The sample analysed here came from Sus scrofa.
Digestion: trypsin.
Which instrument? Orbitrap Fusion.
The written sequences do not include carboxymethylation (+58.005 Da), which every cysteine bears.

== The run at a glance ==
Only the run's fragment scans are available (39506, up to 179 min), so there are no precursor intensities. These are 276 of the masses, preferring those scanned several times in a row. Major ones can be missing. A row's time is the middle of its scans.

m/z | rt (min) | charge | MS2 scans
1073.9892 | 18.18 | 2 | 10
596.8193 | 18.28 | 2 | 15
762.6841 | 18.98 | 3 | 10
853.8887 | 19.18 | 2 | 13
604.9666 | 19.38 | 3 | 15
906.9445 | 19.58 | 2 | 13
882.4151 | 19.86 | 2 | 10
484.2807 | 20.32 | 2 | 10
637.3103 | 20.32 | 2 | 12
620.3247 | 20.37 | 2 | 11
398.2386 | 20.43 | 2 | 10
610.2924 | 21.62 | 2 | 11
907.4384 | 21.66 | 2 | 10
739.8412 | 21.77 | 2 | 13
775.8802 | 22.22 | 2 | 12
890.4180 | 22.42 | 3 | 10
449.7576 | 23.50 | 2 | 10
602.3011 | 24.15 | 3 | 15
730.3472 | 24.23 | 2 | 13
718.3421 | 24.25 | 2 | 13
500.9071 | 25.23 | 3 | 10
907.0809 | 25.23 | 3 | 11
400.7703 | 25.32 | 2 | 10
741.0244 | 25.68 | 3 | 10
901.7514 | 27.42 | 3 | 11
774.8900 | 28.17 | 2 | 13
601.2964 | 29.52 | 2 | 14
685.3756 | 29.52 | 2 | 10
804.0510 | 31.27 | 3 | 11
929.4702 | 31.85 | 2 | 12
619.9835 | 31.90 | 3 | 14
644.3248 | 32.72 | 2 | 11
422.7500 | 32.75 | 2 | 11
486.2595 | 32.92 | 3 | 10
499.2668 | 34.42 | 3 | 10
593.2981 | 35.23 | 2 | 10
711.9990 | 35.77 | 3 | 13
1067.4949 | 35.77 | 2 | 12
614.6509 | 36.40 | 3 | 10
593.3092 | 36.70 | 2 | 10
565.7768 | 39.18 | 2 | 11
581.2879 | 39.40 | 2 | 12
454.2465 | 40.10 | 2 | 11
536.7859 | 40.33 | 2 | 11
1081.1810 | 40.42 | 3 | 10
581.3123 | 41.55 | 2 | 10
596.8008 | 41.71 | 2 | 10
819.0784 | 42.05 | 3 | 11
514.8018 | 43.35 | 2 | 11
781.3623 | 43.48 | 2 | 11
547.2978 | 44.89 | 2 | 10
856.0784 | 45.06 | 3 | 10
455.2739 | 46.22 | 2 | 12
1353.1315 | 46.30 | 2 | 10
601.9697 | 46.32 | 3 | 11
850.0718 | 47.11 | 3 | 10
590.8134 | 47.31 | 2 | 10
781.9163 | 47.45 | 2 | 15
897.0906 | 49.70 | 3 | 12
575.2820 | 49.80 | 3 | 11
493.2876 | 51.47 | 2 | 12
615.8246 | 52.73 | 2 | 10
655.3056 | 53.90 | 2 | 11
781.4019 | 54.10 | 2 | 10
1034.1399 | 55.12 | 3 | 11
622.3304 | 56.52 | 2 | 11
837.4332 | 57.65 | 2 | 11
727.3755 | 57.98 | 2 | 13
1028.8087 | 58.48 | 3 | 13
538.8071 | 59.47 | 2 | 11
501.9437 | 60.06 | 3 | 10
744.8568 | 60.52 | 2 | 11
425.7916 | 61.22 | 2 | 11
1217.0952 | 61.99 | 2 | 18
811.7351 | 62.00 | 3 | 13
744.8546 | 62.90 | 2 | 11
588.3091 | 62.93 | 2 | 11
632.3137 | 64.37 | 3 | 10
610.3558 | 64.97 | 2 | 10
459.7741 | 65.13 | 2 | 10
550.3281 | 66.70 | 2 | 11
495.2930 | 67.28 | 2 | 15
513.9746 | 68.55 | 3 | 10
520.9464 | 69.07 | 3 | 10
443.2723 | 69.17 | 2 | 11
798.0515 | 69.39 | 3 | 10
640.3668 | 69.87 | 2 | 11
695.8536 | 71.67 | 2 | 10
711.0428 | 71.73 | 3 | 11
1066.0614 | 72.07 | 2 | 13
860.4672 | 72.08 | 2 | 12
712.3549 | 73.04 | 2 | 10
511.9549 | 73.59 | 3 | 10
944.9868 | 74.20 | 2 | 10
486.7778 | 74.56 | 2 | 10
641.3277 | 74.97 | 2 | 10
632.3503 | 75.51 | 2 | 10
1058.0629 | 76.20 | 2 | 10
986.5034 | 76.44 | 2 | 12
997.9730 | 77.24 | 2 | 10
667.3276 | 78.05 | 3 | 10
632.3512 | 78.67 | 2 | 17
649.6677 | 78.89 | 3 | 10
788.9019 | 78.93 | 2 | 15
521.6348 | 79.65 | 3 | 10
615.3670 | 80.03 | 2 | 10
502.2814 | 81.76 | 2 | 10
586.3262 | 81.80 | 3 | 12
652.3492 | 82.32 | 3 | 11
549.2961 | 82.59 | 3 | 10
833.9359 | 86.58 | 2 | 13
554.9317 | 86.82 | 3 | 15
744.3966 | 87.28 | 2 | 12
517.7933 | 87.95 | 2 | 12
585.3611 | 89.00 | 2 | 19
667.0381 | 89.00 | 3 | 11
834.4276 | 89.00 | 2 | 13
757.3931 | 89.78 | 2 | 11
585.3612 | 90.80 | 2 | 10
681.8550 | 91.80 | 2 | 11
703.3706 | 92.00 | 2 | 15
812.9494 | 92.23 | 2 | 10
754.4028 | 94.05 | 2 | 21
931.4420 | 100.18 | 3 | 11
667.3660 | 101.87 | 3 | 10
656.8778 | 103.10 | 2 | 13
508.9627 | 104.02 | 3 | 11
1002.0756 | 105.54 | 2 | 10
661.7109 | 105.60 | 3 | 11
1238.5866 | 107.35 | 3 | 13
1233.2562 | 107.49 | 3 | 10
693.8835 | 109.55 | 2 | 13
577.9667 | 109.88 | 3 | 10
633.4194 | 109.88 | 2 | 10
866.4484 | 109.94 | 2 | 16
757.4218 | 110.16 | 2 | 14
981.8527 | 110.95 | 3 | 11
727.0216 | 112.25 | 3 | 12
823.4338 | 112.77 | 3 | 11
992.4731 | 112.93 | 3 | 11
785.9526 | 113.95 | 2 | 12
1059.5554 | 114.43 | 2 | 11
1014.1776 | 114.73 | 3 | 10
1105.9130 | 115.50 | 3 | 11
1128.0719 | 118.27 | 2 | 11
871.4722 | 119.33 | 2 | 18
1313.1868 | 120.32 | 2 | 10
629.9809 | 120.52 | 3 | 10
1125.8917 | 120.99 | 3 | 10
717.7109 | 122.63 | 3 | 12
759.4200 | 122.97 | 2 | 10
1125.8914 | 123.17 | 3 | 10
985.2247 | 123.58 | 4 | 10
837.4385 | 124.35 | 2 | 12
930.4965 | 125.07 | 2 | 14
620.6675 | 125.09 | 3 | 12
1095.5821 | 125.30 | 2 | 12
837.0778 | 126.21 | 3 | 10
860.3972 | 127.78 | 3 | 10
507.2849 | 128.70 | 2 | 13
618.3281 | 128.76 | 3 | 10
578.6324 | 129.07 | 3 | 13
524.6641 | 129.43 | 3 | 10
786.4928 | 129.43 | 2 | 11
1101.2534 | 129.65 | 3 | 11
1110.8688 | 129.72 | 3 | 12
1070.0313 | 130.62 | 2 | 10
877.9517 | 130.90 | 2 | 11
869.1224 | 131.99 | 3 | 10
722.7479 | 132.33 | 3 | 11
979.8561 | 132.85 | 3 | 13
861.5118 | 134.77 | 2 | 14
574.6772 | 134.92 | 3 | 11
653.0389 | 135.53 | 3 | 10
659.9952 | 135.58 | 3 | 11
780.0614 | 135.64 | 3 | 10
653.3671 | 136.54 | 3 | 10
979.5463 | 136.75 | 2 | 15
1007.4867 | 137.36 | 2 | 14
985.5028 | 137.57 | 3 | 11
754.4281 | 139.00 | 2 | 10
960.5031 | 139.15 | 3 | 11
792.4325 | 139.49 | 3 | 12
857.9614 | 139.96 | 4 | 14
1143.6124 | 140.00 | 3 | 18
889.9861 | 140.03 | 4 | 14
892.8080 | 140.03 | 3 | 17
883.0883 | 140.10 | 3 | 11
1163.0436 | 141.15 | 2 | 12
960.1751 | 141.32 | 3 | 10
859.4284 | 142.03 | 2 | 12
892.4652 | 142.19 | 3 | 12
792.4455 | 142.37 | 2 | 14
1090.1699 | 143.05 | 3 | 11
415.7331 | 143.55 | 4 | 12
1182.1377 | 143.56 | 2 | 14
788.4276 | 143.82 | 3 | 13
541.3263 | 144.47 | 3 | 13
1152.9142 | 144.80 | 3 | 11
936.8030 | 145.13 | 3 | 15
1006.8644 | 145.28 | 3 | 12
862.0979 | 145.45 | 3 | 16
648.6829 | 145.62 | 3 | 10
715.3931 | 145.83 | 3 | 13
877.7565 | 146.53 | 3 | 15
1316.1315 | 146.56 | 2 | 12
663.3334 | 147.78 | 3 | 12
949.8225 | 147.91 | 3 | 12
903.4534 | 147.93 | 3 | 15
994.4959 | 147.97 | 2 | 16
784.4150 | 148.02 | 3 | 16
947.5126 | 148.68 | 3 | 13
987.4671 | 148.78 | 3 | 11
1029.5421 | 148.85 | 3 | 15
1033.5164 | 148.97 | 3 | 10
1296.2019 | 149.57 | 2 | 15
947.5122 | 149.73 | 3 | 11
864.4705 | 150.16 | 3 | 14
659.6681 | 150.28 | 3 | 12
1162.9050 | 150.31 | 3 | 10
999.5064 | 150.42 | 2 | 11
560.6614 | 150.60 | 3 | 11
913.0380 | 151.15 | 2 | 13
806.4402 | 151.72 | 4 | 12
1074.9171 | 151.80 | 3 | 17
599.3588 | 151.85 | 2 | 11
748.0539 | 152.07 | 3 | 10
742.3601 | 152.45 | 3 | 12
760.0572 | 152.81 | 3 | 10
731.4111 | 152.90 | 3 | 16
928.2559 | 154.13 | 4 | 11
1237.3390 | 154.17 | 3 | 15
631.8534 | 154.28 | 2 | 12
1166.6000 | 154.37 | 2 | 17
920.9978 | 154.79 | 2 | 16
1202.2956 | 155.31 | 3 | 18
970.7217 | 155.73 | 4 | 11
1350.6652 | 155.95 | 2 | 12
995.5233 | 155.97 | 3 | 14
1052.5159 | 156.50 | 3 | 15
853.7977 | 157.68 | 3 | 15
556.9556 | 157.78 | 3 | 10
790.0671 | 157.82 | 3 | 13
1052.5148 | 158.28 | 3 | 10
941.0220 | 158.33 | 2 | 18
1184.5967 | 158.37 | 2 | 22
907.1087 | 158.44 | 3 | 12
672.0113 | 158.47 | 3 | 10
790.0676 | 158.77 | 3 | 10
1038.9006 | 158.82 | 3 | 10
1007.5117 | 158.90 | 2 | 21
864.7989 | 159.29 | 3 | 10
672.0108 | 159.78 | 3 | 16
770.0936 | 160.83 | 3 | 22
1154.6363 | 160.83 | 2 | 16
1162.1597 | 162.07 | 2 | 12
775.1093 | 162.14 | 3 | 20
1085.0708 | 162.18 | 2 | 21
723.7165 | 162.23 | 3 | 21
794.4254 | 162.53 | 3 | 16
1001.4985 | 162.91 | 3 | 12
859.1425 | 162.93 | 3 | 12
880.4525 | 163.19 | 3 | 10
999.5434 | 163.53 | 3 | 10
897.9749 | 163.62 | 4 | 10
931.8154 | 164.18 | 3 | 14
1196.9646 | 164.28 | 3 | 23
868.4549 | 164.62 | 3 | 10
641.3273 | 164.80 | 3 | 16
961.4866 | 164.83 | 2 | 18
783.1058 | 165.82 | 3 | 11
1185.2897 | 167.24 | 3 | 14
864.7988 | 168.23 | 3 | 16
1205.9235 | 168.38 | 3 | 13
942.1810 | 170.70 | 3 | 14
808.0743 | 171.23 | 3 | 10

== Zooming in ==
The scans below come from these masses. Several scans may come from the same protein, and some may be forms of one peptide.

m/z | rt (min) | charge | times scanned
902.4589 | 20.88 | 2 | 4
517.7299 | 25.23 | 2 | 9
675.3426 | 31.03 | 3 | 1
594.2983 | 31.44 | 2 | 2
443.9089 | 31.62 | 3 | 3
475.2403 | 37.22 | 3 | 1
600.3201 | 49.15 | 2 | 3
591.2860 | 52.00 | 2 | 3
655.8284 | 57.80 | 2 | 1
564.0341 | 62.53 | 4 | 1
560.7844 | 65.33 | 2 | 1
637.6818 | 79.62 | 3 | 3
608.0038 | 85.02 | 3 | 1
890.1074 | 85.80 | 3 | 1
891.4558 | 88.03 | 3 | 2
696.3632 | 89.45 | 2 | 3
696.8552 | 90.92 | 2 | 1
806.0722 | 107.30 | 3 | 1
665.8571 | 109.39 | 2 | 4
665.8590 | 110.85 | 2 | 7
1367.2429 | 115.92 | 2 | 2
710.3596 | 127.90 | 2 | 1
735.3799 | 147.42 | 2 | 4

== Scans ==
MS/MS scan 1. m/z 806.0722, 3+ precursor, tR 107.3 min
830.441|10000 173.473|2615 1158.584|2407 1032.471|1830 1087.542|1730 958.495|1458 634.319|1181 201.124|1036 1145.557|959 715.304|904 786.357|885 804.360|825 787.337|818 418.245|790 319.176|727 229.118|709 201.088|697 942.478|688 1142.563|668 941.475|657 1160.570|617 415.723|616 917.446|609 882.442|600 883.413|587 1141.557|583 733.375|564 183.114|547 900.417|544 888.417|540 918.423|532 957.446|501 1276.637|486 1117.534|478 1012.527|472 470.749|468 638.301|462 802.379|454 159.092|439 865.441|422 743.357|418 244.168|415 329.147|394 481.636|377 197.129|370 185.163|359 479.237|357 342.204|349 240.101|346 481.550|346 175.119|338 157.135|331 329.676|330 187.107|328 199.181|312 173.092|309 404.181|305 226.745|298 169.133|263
Sequences that fit:
1. EVNENFAIDLIAEQPVSEVGSR [99%]
Protein: NADH dehydrogenase [ubiquinone] iron-sulfur protein 6, mitochondrial (NDUFS6, A0A4X1THU2)
Annotation:
ion	m/z
int. PV-CO	169.133
int. AE-CO	173.092
y1	175.119
int. VS	187.107
int. PV	197.129
int. AE	201.088
a2	201.124
b2	229.118
y3	319.176
int. AEQ	329.147
int. IDL	342.204
y8 2+	415.723
y4	418.245
y9-H2O 2+	470.749
y6	634.319
b6-H2O	715.304
y7	733.375
b7-H2O	786.357
b7-NH3	787.337
b7	804.360
y8	830.441
b8-NH3	900.417
b8	917.446
y9-NH3	941.475
y9-NH3 iso1	942.478
y9	958.495
b9	1032.471
y10	1087.542
y11-NH3	1141.557
y11-NH3 iso1	1142.563
b10	1145.557
y11	1158.584

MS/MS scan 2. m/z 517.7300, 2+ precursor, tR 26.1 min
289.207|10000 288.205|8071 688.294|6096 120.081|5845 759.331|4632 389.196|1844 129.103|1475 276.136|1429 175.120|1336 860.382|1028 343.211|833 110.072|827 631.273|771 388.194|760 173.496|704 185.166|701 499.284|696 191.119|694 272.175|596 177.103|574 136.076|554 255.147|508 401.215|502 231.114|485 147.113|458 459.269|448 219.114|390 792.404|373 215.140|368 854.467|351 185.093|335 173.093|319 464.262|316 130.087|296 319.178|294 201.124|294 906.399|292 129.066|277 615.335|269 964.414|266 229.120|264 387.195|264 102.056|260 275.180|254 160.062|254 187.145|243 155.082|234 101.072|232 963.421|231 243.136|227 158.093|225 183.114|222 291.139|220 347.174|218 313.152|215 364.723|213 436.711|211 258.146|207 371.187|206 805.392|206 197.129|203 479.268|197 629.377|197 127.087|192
Sequences that fit: unknown

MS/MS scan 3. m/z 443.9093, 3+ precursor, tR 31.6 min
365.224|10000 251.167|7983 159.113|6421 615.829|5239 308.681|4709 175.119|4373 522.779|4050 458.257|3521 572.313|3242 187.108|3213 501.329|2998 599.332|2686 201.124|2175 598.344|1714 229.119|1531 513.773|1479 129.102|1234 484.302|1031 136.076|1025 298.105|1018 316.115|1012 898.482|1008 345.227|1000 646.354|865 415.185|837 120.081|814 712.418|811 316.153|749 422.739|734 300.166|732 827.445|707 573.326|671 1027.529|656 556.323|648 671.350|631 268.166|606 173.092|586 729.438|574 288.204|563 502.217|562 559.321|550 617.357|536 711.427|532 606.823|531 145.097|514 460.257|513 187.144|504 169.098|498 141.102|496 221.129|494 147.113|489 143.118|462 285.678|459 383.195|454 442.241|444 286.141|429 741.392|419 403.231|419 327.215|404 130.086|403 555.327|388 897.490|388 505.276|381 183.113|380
Sequences that fit:
1. TAAAVAAQSGVLDR [90%]
Protein: Sulfide:quinone oxidoreductase, mitochondrial (SQOR, F1SN58)
Annotation:
ion	m/z
a2	145.097
b2	173.092
y1	175.119
y3	403.231
y5	559.321
y6	646.354
y8-H2O	827.445
y9-H2O	898.482

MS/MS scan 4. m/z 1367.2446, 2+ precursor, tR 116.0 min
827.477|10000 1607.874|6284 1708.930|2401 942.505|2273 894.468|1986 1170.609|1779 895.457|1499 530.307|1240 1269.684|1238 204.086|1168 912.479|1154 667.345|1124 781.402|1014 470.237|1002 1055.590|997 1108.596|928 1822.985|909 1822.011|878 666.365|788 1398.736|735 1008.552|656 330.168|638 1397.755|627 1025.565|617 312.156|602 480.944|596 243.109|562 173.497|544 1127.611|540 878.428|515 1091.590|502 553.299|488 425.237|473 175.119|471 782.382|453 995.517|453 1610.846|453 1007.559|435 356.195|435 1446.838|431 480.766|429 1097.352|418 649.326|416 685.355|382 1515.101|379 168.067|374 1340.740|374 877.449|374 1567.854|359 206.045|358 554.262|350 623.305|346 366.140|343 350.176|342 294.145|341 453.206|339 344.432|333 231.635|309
Sequences that fit:
1. EVTINQNLLTPLQVDIDPSIQQVR [99%]
Protein: Keratin, type II cytoskeletal 7 (A0A8D0WWS4) (or a close relative)
Annotation:
ion	m/z
y1	175.119
int. NQ	243.109
b3-H2O	312.156
b3	330.168
int. INQ	356.195
b4-H2O	425.237
int. INQN	470.237
y4	530.307
int. PLQVD	553.299
b6-H2O	667.345
b6	685.355
y7	827.477
b8-H2O	894.468
b8-NH3	895.457
b8	912.479
y8	942.505
b9-H2O	1007.559
b9	1025.565
y9	1055.590
b10-H2O	1108.596
y10	1170.609
y11	1269.684
y12	1397.755
y14	1607.874
y15	1708.930
y16	1822.011

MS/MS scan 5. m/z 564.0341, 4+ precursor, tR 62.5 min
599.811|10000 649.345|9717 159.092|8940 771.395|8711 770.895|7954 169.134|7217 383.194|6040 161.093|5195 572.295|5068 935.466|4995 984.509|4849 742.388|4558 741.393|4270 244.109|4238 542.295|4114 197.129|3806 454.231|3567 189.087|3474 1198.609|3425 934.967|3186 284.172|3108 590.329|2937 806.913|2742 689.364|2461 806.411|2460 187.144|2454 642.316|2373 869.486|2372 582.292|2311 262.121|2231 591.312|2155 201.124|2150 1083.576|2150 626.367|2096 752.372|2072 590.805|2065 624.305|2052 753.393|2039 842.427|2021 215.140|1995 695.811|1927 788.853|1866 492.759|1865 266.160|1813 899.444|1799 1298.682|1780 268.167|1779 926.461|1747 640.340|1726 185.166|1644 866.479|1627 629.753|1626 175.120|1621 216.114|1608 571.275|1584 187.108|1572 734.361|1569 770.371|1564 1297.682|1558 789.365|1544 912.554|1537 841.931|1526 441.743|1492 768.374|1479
Sequences that fit:
1. TSPVADAAGWVDVDKDTLQHK [99%]
Protein: Sulfide:quinone oxidoreductase, mitochondrial (SQOR, F1SN58)
Annotation:
ion	m/z
Imm-W	159.092
a2	161.093
int. PV-CO	169.134
int. TL-CO	187.144
b2	189.087
int. PV	197.129
int. TL	215.140
int. GW-CO	216.114
int. GW	244.109
y2-H2O	266.160
int. PVA	268.167
y2	284.172
int. PVAD	383.194
int. PVADA	454.231
y8 2+	492.759
y9 2+	542.295
b6	571.275
y10-H2O 2+	590.805
y10 2+	599.811
b7-H2O	624.305
y5	626.367
y11-H2O 2+	640.340
b7	642.316
y11 2+	649.345
y6	741.393
y12 2+	742.388
b9-H2O	752.372
b9	770.371
y13 2+	770.895
y13 2+ iso1	771.395
y14 2+	806.411
y14 2+ iso1	806.913
y15 2+	841.931
y15 2+ iso1	842.427
y7	869.486
y16 2+	899.444
y17-NH3 2+	926.461
y17 2+	934.967
y17 2+ iso1	935.466
y8	984.509
y9	1083.576
y10	1198.609
y11	1297.682
y11 iso1	1298.682

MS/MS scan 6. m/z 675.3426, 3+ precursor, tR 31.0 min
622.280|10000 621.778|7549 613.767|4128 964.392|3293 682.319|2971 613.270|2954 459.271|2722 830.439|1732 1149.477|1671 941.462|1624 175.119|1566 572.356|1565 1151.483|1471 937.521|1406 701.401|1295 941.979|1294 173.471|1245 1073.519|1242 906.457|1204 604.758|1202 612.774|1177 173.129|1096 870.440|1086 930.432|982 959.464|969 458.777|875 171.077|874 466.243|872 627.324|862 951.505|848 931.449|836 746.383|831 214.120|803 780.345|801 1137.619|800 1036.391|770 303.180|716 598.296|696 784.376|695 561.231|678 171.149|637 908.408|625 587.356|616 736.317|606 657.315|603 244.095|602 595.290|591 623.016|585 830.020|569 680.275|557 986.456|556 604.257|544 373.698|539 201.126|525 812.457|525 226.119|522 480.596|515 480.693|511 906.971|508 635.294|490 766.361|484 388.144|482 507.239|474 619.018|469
Sequences that fit:
1. AAAAGREPLNNEEELGVAGR [99%]
Protein: DDRGK domain-containing protein 1 (DDRGK1, A0A8D0ZYH0)
Annotation:
ion	m/z
y1	175.119
b3	214.120
y3	303.180
y5	459.271
y6	572.356
b7	627.324
y7	701.401
y8	830.439
y16 2+	870.440
y18 2+	941.462
b10	951.505
y10	1073.519

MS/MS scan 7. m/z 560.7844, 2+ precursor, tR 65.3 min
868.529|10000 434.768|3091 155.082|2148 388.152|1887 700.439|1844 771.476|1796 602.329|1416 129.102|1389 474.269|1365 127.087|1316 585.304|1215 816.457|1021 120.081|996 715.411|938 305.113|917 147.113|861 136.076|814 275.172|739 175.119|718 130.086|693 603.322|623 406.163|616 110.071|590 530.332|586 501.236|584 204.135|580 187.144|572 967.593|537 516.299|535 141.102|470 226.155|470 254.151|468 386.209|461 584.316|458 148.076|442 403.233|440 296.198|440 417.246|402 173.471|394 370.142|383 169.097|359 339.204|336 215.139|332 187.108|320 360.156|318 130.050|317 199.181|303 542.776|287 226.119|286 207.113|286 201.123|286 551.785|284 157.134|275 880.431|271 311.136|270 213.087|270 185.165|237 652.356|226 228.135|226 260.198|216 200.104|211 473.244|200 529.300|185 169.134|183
Sequences that fit:
1. [+27.9949]-FETLQAQAGK [85%]
Protein: Keratin, type II cytoskeletal 7 (A0A8D0WWS4) (or a close relative)
Annotation:
ion	m/z
Imm-F	120.081
y1-H2O	129.102
y1-NH3	130.086
y1	147.113
a1	148.076
y2-NH3	187.108
y2	204.135
y3	275.172
b2	305.113
y4-NH3	386.209
b3-H2O	388.152
y4	403.233
b3	406.163
y5	474.269
b4-H2O	501.236
precursor-H2O 2+	551.785
y6-NH3	585.304
y6	602.329
y7	715.411
y8	816.457

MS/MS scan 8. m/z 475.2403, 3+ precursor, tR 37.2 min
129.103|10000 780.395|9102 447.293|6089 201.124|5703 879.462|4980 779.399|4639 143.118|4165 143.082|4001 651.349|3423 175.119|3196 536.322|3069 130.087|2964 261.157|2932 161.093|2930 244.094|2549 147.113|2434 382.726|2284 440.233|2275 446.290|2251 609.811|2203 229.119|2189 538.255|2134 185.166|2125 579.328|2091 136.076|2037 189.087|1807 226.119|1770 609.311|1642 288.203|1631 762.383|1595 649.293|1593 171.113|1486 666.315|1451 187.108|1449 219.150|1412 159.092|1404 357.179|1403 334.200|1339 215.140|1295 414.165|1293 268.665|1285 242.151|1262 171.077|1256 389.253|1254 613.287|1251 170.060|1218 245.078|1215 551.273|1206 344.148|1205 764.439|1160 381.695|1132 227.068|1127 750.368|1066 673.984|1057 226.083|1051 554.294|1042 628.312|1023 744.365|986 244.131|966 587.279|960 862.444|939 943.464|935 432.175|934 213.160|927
Sequences that fit:
1. STQDIVEDFKNK [99%]
Protein: Keratin, type II cytoskeletal 7 (A0A8D0WWS4) (or a close relative)
Annotation:
ion	m/z
y1-H2O	129.103
y1-NH3	130.087
y1	147.113
a2	161.093
b2-H2O	171.077
b2	189.087
y2-NH3	244.131
y2	261.157
y4 2+	268.665
int. VED	344.148
int. QDI	357.179
y6-H2O 2+	381.695
y3	389.253
b4-H2O	414.165
b4	432.175
y7 2+	440.233
y4	536.322
y9 2+	554.294
y10-H2O 2+	609.311
y10-NH3 2+	609.811
y5	651.349
y6-H2O	762.383
y6	780.395
y7-NH3	862.444
y7	879.462

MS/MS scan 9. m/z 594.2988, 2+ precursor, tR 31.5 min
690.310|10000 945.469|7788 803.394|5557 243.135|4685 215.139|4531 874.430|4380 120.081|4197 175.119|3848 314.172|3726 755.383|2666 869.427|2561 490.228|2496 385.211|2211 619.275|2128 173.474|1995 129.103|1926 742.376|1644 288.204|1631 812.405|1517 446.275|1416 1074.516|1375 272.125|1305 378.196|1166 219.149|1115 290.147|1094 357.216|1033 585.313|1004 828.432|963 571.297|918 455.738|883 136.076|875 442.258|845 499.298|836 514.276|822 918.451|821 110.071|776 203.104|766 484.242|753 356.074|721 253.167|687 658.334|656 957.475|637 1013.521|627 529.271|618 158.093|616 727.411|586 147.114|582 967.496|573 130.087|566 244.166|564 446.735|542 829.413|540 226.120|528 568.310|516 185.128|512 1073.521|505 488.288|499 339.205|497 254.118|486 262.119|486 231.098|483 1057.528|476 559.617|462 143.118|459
Sequences that fit:
1. LEAAIAEAEDR [99%]
Protein: Keratin, type II cytoskeletal 7 (A0A8D0WWS4) (or a close relative)
Annotation:
ion	m/z
y1-NH3	158.093
y1	175.119
int. AI	185.128
a2	215.139
b2	243.135
int. EAA	272.125
y2	290.147
b3	314.172
a4	357.216
b4	385.211
y4	490.228
y5	619.275
y6	690.310
y7	803.394
y8	874.430
y9	945.469
y10	1074.516

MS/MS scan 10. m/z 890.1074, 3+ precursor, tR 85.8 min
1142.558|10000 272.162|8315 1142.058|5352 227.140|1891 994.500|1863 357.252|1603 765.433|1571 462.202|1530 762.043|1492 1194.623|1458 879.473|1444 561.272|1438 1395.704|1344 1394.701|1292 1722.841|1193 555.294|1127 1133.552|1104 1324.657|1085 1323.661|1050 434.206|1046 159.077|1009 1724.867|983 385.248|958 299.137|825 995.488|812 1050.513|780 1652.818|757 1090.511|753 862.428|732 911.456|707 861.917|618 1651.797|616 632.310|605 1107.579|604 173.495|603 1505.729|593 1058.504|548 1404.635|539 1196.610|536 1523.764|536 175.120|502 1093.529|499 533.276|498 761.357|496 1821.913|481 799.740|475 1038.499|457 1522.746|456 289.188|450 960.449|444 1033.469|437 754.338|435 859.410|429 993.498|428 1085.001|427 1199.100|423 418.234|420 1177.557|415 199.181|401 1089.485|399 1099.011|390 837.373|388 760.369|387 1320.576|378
Sequences that fit:
1. TGLIPSN[+0.9840]YVAEQAESIDNPLHEAAK [65%]
2. TGLIPSNYVAEQAESIDNPLHEAAK picked at isotope +1 [25%]
A deamidated peptide is hard to tell from a heavier isotope of the unmodified one.
Protein: Osteoclast-stimulating factor 1 (OSTF1, Q8MJ49)
Annotation for the leading candidate:
ion	m/z
b2	159.077
b3	272.162
y3	289.188
a4	357.252
b4	385.248
y4	418.234
y5	555.294
y7	765.433
y16 2+	861.917
y8-NH3	862.428
y8	879.473
y17 2+	911.456
y9	994.500
y19 2+	1050.513
y20-H2O 2+	1085.001
y10	1107.579
y21-H2O 2+	1133.552
y21 2+	1142.558
y11	1194.623
y22 2+	1199.100
y12	1323.661
y12 iso1	1324.657
y13	1394.701
y13 iso1	1395.704
y14-NH3	1505.729
y14	1522.746
y15	1651.797
y16	1722.841
y17	1821.913

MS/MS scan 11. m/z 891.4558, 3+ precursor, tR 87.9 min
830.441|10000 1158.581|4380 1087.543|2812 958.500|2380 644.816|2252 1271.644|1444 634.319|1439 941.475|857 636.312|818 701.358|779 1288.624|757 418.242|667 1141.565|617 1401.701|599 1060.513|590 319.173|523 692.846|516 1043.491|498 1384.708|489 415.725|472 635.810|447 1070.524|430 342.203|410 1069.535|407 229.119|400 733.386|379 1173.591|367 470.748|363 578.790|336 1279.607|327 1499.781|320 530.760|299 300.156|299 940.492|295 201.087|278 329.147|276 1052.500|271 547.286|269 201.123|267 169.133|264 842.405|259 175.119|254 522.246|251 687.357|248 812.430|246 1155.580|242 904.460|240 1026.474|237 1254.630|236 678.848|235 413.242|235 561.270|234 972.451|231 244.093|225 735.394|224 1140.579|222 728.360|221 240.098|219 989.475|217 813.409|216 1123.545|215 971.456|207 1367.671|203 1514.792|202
Relative to scan 1, the neutral mass is about 256.15 Da heavier. Recurring here: scan 1's y4, y6, y7, y8, y8 2+, y9, y10 and y11. Moved by the same mass: that scan's b7 to 1060.513 (b9 here), b8 to 1173.591 (b10 here), b9 to 1288.624 (b11 here), b10 to 1401.701 (b12 here).
Sequences that fit:
1. QKEVNENFAIDLIAEQPVSEVGSR [99%]
Protein: NADH dehydrogenase [ubiquinone] iron-sulfur protein 6, mitochondrial (NDUFS6, A0A4X1THU2)
Annotation:
ion	m/z
y1	175.119
int. AE	201.087
int. EV-CO	201.123
int. EV	229.119
int. NE	244.093
int. AID	300.156
y3	319.173
int. AEQ	329.147
int. IDL	342.203
int. AIDL	413.242
y8 2+	415.725
y4	418.242
y9-H2O 2+	470.748
b9-NH3 2+	522.246
b9 2+	530.760
y5	547.286
b10-NH3 2+	578.790
y6	634.319
b11-H2O 2+	635.810
b11 2+	644.816
b12-NH3 2+	692.846
b12 2+	701.358
b6	728.360
y7	733.386
y8-H2O	812.430
y8-NH3	813.409
y8	830.441
b7	842.405
y9-H2O	940.492
y9-NH3	941.475
y9	958.500
b8-H2O	971.456
b8-NH3	972.451
b8	989.475
b9-NH3	1043.491
b9	1060.513
y10-H2O	1069.535
y10-NH3	1070.524
y10	1087.543
y11-H2O	1140.579
b10-H2O	1155.580
y11	1158.581
b10	1173.591
y12-NH3	1254.630
b11	1288.624
b12	1401.701
y14	1499.781
b13	1514.792

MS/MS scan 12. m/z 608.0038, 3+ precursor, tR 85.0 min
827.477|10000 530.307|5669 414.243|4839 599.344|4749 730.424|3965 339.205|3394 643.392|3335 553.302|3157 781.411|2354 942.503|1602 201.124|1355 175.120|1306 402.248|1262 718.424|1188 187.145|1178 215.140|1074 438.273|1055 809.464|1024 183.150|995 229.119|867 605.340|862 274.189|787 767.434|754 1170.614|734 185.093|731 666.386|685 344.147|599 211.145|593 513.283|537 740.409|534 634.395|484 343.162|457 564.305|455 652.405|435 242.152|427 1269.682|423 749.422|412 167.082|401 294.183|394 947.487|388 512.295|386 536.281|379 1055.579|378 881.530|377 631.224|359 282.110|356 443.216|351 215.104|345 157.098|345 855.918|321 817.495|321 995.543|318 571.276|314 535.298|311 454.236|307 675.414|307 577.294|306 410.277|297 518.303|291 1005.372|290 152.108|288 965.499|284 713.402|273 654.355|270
Compared with scan 4, the neutral mass is about 911.49 Da lighter. Recurring here: scan 4's y1, y4, y7, y8, y10 and y11.
Sequences that fit:
1. LTPLQVDIDPSIQQVR [99%]
Protein: Keratin, type II cytoskeletal 7 (A0A8D0WWS4) (or a close relative)
Annotation:
ion	m/z
int. PS-CO	157.098
int. PS-H2O	167.082
y1	175.120
int. PL-CO	183.150
int. PS	185.093
a2	187.145
int. SI	201.124
int. PL	211.145
int. VD	215.104
b2	215.140
int. DI	229.119
int. LQ	242.152
y2	274.189
b3-H2O	294.183
int. PLQ	339.205
int. QVD	343.162
int. DID	344.147
y3	402.248
y7 2+	414.243
int. PLQV	438.273
int. VDID	443.216
y4-H2O	512.295
y4-NH3	513.283
y4	530.307
int. PLQVD	553.302
y10-NH3 2+	577.294
b6-H2O	634.395
y5	643.392
b6	652.405
int. PLQVDI	666.386
y6-NH3	713.402
y6	730.424
b7-H2O	749.422
b7	767.434
y7-H2O	809.464
y7	827.477
y8	942.503
b9	995.543
y10	1170.614
y11	1269.682

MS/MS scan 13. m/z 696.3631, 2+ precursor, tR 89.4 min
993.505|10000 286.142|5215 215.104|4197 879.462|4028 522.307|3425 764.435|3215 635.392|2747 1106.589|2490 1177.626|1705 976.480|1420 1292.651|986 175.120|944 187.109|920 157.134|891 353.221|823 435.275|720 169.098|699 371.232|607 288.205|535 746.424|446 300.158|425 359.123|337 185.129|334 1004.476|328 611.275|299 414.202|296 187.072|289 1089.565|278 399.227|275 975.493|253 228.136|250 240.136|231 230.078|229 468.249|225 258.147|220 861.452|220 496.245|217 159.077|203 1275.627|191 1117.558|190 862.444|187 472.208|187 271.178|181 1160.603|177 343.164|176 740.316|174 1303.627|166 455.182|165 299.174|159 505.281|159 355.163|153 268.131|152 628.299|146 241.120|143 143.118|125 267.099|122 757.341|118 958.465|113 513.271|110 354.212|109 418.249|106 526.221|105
Sequences that fit:
1. VDALNDEISFLR [99%]
Protein: Keratin, type II cytoskeletal 7 (A0A8D0WWS4) (or a close relative)
Annotation:
ion	m/z
int. AL-CO	157.134
int. DA-CO	159.077
y1	175.120
int. AL	185.129
int. DA	187.072
a2	187.109
b2	215.104
int. LN	228.136
int. ND	230.078
a3	258.147
b3-H2O	268.131
y2-NH3	271.178
b3	286.142
y2	288.205
int. ALN	299.174
int. DAL	300.158
int. LND	343.164
int. NDE	359.123
a4	371.232
b4	399.227
int. DALN	414.202
y3-NH3	418.249
y3	435.275
int. LNDE	472.208
b5-NH3	496.245
y4-NH3	505.281
b5	513.271
y4	522.307
b6-NH3	611.275
b6	628.299
y5	635.392
b7-NH3	740.316
y6-H2O	746.424
b7	757.341
y6	764.435
y7-H2O	861.452
y7-NH3	862.444
y7	879.462
y8-H2O	975.493
y8-NH3	976.480
y8	993.505
y9-NH3	1089.565
y9	1106.589
y10-NH3	1160.603
y10	1177.626
y11-NH3	1275.627
y11	1292.651

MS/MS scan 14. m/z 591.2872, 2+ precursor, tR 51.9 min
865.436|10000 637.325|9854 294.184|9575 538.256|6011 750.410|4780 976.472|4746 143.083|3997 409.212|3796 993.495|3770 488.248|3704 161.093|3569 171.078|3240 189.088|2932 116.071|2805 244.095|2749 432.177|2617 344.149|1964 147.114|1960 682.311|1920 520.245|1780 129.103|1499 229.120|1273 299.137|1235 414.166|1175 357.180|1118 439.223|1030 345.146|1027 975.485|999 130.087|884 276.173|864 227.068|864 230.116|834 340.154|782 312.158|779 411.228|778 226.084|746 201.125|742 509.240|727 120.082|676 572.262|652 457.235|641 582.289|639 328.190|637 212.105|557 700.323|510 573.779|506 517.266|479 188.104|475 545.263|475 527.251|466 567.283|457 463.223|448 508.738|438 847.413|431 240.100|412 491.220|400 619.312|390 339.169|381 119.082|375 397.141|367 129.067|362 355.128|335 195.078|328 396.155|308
Relative to scan 8, the neutral mass is about 242.14 Da lighter. Recurring here: scan 8's b2, b4 and y1. Shifted by that mass: that scan's y4 to 294.184 (y2 here), y5 to 409.212 (y3 here), y6 to 538.256 (y4 here), y7 to 637.325 (y5 here).
Sequences that fit:
1. STQDIVEDFK [99%]
Protein: Keratin, type II cytoskeletal 7 (A0A8D0WWS4) (or a close relative)
Annotation:
ion	m/z
Imm-F	120.082
y1-H2O	129.103
y1-NH3	130.087
y1	147.114
a2	161.093
b2-H2O	171.078
b2	189.088
int. DI-CO	201.125
int. TQ-H2O	212.105
int. DI	229.120
int. TQ	230.116
int. QD	244.095
y2-H2O	276.173
y2	294.184
b3-H2O	299.137
int. DIV	328.190
int. VED	344.149
int. TQD	345.146
int. QDI	357.180
y3	409.212
b4-H2O	414.166
b4	432.177
int. DIVE	457.235
y8-H2O 2+	488.248
int. VEDF	491.220
a5	517.266
y4-H2O	520.245
b5-H2O	527.251
y4	538.256
b5	545.263
precursor-H2O 2+	582.289
y5-H2O	619.312
y5	637.325
y6	750.410
y7	865.436
y8-H2O	975.485
y8-NH3	976.472
y8	993.495

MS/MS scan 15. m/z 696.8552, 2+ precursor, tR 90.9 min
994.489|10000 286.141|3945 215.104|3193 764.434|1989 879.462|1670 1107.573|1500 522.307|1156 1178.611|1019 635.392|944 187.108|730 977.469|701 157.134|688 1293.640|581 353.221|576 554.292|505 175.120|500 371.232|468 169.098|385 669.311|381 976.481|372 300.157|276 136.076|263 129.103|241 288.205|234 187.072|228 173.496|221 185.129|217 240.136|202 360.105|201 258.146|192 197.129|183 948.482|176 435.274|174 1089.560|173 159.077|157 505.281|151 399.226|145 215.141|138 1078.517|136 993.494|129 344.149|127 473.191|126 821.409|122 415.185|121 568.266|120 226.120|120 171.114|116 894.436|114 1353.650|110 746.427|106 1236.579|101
Against scan 13, this peptide measures about 0.98 Da heavier. Recurring here: that scan's b4, y1, y2, y3, y4, y5, y6 and y7. Shifted by that mass: that scan's y8 to 994.489, y9 to 1107.573, y10 to 1178.611, y11 to 1293.640.
Sequences that fit:
1. VDALN[+0.9840]DEISFLR [99%]
Protein: Keratin, type II cytoskeletal 7 (A0A8D0WWS4) (or a close relative)
Annotation:
ion	m/z
int. AL-CO	157.134
int. DA-CO	159.077
y1	175.120
int. AL	185.129
int. DA	187.072
a2	187.108
b2	215.104
a3	258.146
b3	286.141
y2	288.205
int. DAL	300.157
int. LN[+0.9840]D	344.149
int. N[+0.9840]DE	360.105
a4	371.232
b4	399.226
int. DALN[+0.9840]	415.185
y3	435.274
int. LN[+0.9840]DE	473.191
y4-NH3	505.281
y4	522.307
y9 2+	554.292
y5	635.392
y6-H2O	746.427
y6	764.434
y7	879.462
y8-H2O	976.481
y8-NH3	977.469
y8	994.489
y9-H2O	1089.560
y9	1107.573
y10	1178.611
y11	1293.640

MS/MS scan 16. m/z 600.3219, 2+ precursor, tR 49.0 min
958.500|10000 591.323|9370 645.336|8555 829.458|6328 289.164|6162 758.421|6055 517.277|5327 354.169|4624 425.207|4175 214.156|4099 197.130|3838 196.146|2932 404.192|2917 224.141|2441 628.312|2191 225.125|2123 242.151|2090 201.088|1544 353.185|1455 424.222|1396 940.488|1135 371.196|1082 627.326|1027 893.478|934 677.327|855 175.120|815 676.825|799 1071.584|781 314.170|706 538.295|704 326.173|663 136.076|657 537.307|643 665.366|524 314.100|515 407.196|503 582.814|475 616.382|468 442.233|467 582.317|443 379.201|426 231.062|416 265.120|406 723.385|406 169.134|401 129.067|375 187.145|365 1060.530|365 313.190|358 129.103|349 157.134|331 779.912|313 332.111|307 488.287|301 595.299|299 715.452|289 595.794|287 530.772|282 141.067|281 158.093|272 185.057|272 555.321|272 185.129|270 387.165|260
Sequences that fit:
1. QLEALQLDGGR [99%]
Protein: Keratin, type II cytoskeletal 7 (A0A8D0WWS4) (or a close relative)
Annotation:
ion	m/z
int. AL-CO	157.134
y1-NH3	158.093
y1	175.120
int. AL	185.129
int. EA	201.088
a2	214.156
b2-H2O	224.141
b2-NH3	225.125
b2	242.151
y3	289.164
int. ALQ	313.190
y6-H2O 2+	314.170
b3-H2O	353.185
b3-NH3	354.169
b3	371.196
y4-NH3	387.165
y4	404.192
b4-H2O	424.222
b4-NH3	425.207
b4	442.233
y5	517.277
b5-H2O	537.307
b5-NH3	538.295
b5	555.321
precursor-H2O 2+	591.323
y6-H2O	627.326
y6-NH3	628.312
y6	645.336
b6-H2O	665.366
y7	758.421
y8	829.458
b8-H2O	893.478
y9-H2O	940.488
y9	958.500
y10	1071.584

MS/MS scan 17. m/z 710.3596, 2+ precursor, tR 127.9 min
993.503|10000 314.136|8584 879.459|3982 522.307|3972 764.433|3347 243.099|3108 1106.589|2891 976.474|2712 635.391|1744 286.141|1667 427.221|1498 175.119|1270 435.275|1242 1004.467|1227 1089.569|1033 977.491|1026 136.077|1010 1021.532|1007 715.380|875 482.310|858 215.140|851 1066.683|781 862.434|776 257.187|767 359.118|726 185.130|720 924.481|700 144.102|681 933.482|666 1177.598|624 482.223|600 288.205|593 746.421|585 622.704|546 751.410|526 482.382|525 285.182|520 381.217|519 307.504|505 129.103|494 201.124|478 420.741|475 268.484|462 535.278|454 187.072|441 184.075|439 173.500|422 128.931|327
Against scan 13, the neutral mass is about 27.99 Da heavier. Shared peaks include scan 13's y2, y3, y4, y5, y6, y7, y8 and y9. Moved by the same mass: that scan's b2 to 243.099, b3 to 314.136, b4 to 427.221.
Sequences that fit:
1. [+27.9949]-VDALNDEISFLR [90%]
Protein: Keratin, type II cytoskeletal 7 (A0A8D0WWS4) (or a close relative)
Annotation:
ion	m/z
y1	175.119
int. AL	185.130
int. DA	187.072
int. IS	201.124
b2	243.099
a3	286.141
y2	288.205
b3	314.136
b4	427.221
y3	435.275
y4	522.307
y5	635.391
y6-H2O	746.421
y6	764.433
y7-NH3	862.434
y7	879.459
y8-NH3	976.474
y8	993.503
y9-NH3	1089.569
y9	1106.589

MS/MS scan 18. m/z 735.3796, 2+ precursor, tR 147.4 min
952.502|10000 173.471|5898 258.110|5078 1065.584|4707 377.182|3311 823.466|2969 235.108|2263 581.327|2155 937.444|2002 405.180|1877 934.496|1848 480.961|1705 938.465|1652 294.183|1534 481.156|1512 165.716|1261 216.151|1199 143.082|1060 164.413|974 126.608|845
Sequences that fit:
1. AADFIEELSSLFK [99%]
Protein: Myopalladin (MYPN, A0A8D0W447)
Annotation:
ion	m/z
b2	143.082
b3	258.110
y2	294.183
a4	377.182
b4	405.180
y5	581.327
y7	823.466
y8-H2O	934.496
y8	952.502
y9	1065.584

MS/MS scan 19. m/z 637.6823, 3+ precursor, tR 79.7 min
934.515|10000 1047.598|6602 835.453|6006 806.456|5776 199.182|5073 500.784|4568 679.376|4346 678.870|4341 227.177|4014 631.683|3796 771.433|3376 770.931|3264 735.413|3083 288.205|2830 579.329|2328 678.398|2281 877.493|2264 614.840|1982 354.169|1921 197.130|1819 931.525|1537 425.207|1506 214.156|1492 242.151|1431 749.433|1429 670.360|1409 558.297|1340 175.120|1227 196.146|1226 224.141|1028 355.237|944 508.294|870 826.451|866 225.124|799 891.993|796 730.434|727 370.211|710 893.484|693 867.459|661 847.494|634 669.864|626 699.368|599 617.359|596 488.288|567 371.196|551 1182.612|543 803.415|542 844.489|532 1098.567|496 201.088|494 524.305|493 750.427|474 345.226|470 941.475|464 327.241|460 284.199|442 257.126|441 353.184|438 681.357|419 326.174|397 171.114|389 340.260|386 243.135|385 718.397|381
Relative to scan 16, this peptide measures about 711.40 Da heavier. Shared peaks include that scan's b2, b3 and y1.
Sequences that fit:
1. QLEALQLDGGRLEAELR [99%]
Protein: Keratin, type II cytoskeletal 7 (A0A8D0WWS4) (or a close relative)
Annotation:
ion	m/z
y1	175.120
int. EA	201.088
a2	214.156
b2-H2O	224.141
b2-NH3	225.124
b2	242.151
int. LE	243.135
y2	288.205
b3-H2O	353.184
b3-NH3	354.169
int. LQL	355.237
b3	371.196
b4-NH3	425.207
y4	488.288
y9 2+	500.784
y10 2+	558.297
y11 2+	614.840
precursor-H2O 3+	631.683
y12-H2O 2+	669.864
y12-NH3 2+	670.360
y12 2+	678.870
y12 2+ iso1	679.376
y13 2+	735.413
y14 2+	770.931
y14 2+ iso1	771.433
b15-H2O 2+	803.415
y15-H2O 2+	826.451
y15 2+	835.453
y16 2+	891.993
b8-H2O	893.484
y10-NH3	1098.567
Another precursor seems to contribute: LQQEISPALSNLQQTLK/3 at m/z 637.69, with b3 370.211, b6 699.368, y7 844.489, b8 867.459, y8 931.525

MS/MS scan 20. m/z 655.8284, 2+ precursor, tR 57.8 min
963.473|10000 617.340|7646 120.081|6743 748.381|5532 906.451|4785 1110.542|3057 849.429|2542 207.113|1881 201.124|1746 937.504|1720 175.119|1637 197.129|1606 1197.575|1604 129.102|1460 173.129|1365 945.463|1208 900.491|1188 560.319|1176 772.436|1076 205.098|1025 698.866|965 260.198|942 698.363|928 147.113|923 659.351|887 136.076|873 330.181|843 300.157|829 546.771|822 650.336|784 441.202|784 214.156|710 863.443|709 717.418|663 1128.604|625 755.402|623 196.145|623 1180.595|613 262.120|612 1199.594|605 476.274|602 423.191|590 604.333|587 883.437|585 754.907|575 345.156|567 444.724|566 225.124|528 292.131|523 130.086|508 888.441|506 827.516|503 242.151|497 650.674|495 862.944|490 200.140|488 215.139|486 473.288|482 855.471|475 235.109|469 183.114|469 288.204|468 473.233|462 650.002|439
Sequences that fit:
1. LSFGGTMGSNALR [99%]
Protein: Keratin, type II cytoskeletal 7 (A0A8D0WWS4) (or a close relative)
Annotation:
ion	m/z
Imm-F	120.081
a2	173.129
y1	175.119
b2-H2O	183.114
b2	201.124
int. FG	205.098
int. SF-CO	207.113
int. SF	235.109
int. FGG	262.120
y2	288.204
int. SFG	292.131
b3-H2O	330.181
y9-H2O 2+	444.724
y10-H2O 2+	473.233
y4	473.288
y11-H2O 2+	546.771
y5	560.319
y6	617.340
y7	748.381
y8	849.429
y9-H2O	888.441
y9	906.451
y10-H2O	945.463
y10	963.473
y11	1110.542
y12	1197.575

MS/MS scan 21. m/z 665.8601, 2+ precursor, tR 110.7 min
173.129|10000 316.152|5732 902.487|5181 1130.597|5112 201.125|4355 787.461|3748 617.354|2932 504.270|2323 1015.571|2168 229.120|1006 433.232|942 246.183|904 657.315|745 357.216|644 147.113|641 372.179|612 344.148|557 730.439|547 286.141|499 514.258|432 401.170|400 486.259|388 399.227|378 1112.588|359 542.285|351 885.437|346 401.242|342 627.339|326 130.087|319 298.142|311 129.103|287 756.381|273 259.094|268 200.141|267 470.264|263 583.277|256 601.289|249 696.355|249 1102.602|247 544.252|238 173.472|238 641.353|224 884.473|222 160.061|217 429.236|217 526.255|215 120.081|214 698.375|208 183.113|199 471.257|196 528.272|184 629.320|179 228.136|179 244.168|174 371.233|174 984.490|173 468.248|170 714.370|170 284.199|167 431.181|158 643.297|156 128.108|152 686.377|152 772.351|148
Sequences that fit:
1. SLDLDGIIT[+27.9949]EVK [90%]
Protein: a variant or close relative of Keratin, type II cytoskeletal 7 (A0A8D0WWS4)
Annotation:
ion	m/z
y1-H2O	129.103
y1-NH3	130.087
y1	147.113
a2	173.129
b2-H2O	183.113
b2	201.125
int. LD	229.120
y2	246.183
int. T[+27.9949]E	259.094
int. GII	284.199
int. LDG	286.141
b3-H2O	298.142
b3	316.152
int. DLD	344.148
y3-H2O	357.216
int. IT[+27.9949]E	372.179
int. LDGI	399.227
int. DLDG	401.170
a4	401.242
b4	429.236
y4-H2O	486.259
y4	504.270
b5-H2O	526.255
b6-H2O	583.277
b6	601.289
y5	617.354
a7	686.377
b7-H2O	696.355
b7	714.370
y6	730.439
y7	787.461
y8-H2O	884.473
y8	902.487
y9	1015.571
y10-H2O	1112.588
y10	1130.597

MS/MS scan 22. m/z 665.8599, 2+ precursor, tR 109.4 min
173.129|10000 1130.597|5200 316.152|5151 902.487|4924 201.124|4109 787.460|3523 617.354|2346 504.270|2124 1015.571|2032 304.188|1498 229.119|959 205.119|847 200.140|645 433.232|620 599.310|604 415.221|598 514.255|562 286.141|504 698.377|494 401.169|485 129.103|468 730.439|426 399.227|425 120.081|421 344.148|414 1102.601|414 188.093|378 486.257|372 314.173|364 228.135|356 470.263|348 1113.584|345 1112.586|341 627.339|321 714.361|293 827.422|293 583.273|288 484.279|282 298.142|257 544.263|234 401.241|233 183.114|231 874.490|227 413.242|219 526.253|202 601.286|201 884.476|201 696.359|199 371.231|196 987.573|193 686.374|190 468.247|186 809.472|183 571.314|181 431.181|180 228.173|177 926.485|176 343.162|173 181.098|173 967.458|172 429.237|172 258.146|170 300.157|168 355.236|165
The same precursor as scan 21. The peaks in common include scan 21's b6, y4, y5, y6, y7, y8, y9 and y10.
Sequences that fit:
1. SLDLDGIIT[+27.9949]EVK [85%]
Protein: a variant or close relative of Keratin, type II cytoskeletal 7 (A0A8D0WWS4)
Annotation:
ion	m/z
y1-H2O	129.103
a2	173.129
b2-H2O	183.114
b2	201.124
y2-H2O	228.173
int. LD	229.119
int. LDG	286.141
b3-H2O	298.142
b3	316.152
int. DLD	344.148
int. LDGI	399.227
int. DLDG	401.169
a4	401.241
int. GIIT[+27.9949]	413.242
b4	429.237
y4-H2O	486.257
y4	504.270
b5-H2O	526.253
b5	544.263
b6-H2O	583.273
b6	601.286
y5	617.354
b7-H2O	696.359
y6	730.439
y7	787.460
y8-H2O	884.476
y8	902.487
y9	1015.571
y10-H2O	1112.586
y10-H2O iso1	1113.584
y10	1130.597

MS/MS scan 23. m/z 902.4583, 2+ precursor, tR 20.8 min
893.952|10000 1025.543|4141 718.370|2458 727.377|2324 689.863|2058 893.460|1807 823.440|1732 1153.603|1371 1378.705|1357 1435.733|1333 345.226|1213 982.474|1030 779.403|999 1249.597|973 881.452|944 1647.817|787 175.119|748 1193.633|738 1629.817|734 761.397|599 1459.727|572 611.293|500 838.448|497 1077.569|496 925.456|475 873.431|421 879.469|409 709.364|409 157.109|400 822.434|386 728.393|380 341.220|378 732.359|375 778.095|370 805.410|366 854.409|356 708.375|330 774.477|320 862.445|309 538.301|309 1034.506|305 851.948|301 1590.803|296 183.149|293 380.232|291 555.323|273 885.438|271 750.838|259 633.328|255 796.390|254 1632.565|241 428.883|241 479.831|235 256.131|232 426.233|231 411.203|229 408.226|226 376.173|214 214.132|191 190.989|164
Sequences that fit: none found

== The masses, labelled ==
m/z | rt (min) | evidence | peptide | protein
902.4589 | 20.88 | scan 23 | unknown | -
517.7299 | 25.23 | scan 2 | unknown | -
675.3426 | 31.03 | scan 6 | AAAAGREPLNNEEELGVAGR | DDRGK1
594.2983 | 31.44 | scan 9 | LEAAIAEAEDR | Keratin, type II cytoskeletal 7 (A0A8D0WWS4) (or a close relative)
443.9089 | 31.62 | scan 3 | TAAAVAAQSGVLDR | SQOR
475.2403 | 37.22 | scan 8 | STQDIVEDFKNK | Keratin, type II cytoskeletal 7 (A0A8D0WWS4) (or a close relative)
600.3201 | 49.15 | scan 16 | QLEALQLDGGR | Keratin, type II cytoskeletal 7 (A0A8D0WWS4) (or a close relative)
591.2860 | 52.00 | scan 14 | STQDIVEDFK | Keratin, type II cytoskeletal 7 (A0A8D0WWS4) (or a close relative)
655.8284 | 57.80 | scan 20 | LSFGGTMGSNALR | Keratin, type II cytoskeletal 7 (A0A8D0WWS4) (or a close relative)
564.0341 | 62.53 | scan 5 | TSPVADAAGWVDVDKDTLQHK | SQOR
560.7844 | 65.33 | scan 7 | [+27.9949]-FETLQAQAGK | Keratin, type II cytoskeletal 7 (A0A8D0WWS4) (or a close relative)
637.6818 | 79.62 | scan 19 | QLEALQLDGGRLEAELR | Keratin, type II cytoskeletal 7 (A0A8D0WWS4) (or a close relative)
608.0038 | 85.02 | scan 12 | LTPLQVDIDPSIQQVR | Keratin, type II cytoskeletal 7 (A0A8D0WWS4) (or a close relative)
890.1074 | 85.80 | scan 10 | TGLIPSN[+0.9840]YVAEQAESIDNPLHEAAK (uncertain) | OSTF1
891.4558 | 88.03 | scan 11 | QKEVNENFAIDLIAEQPVSEVGSR | NDUFS6
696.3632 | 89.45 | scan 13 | VDALNDEISFLR | Keratin, type II cytoskeletal 7 (A0A8D0WWS4) (or a close relative)
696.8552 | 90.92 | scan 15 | VDALN[+0.9840]DEISFLR | Keratin, type II cytoskeletal 7 (A0A8D0WWS4) (or a close relative)
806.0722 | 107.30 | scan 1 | EVNENFAIDLIAEQPVSEVGSR | NDUFS6
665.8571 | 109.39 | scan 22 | SLDLDGIIT[+27.9949]EVK | a variant or close relative of Keratin, type II cytoskeletal 7 (A0A8D0WWS4)
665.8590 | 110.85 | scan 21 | SLDLDGIIT[+27.9949]EVK | a variant or close relative of Keratin, type II cytoskeletal 7 (A0A8D0WWS4)
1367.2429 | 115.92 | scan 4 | EVTINQNLLTPLQVDIDPSIQQVR | Keratin, type II cytoskeletal 7 (A0A8D0WWS4) (or a close relative)
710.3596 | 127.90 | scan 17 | [+27.9949]-VDALNDEISFLR | Keratin, type II cytoskeletal 7 (A0A8D0WWS4) (or a close relative)
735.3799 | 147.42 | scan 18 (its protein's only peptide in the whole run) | AADFIEELSSLFK | MYPN (rests on one peptide)

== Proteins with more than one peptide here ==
- Scans 1 and 11: 2 peptides of NADH dehydrogenase [ubiquinone] iron-sulfur protein 6, mitochondrial (NDUFS6, A0A4X1THU2). These scans cover residues 59-82 of its 123 residues.
- Scans 3 and 5: 2 peptides of Sulfide:quinone oxidoreductase, mitochondrial (SQOR, F1SN58). These scans cover residues 306-326 and 345-358 of its 450 residues.
- Scans 4, 7, 8, 9, 12, 13, 14, 15, 16, 17, 19, 20, 21 and 22: 11 peptides of Keratin, type II cytoskeletal 7 (A0A8D0WWS4) or of its close relatives.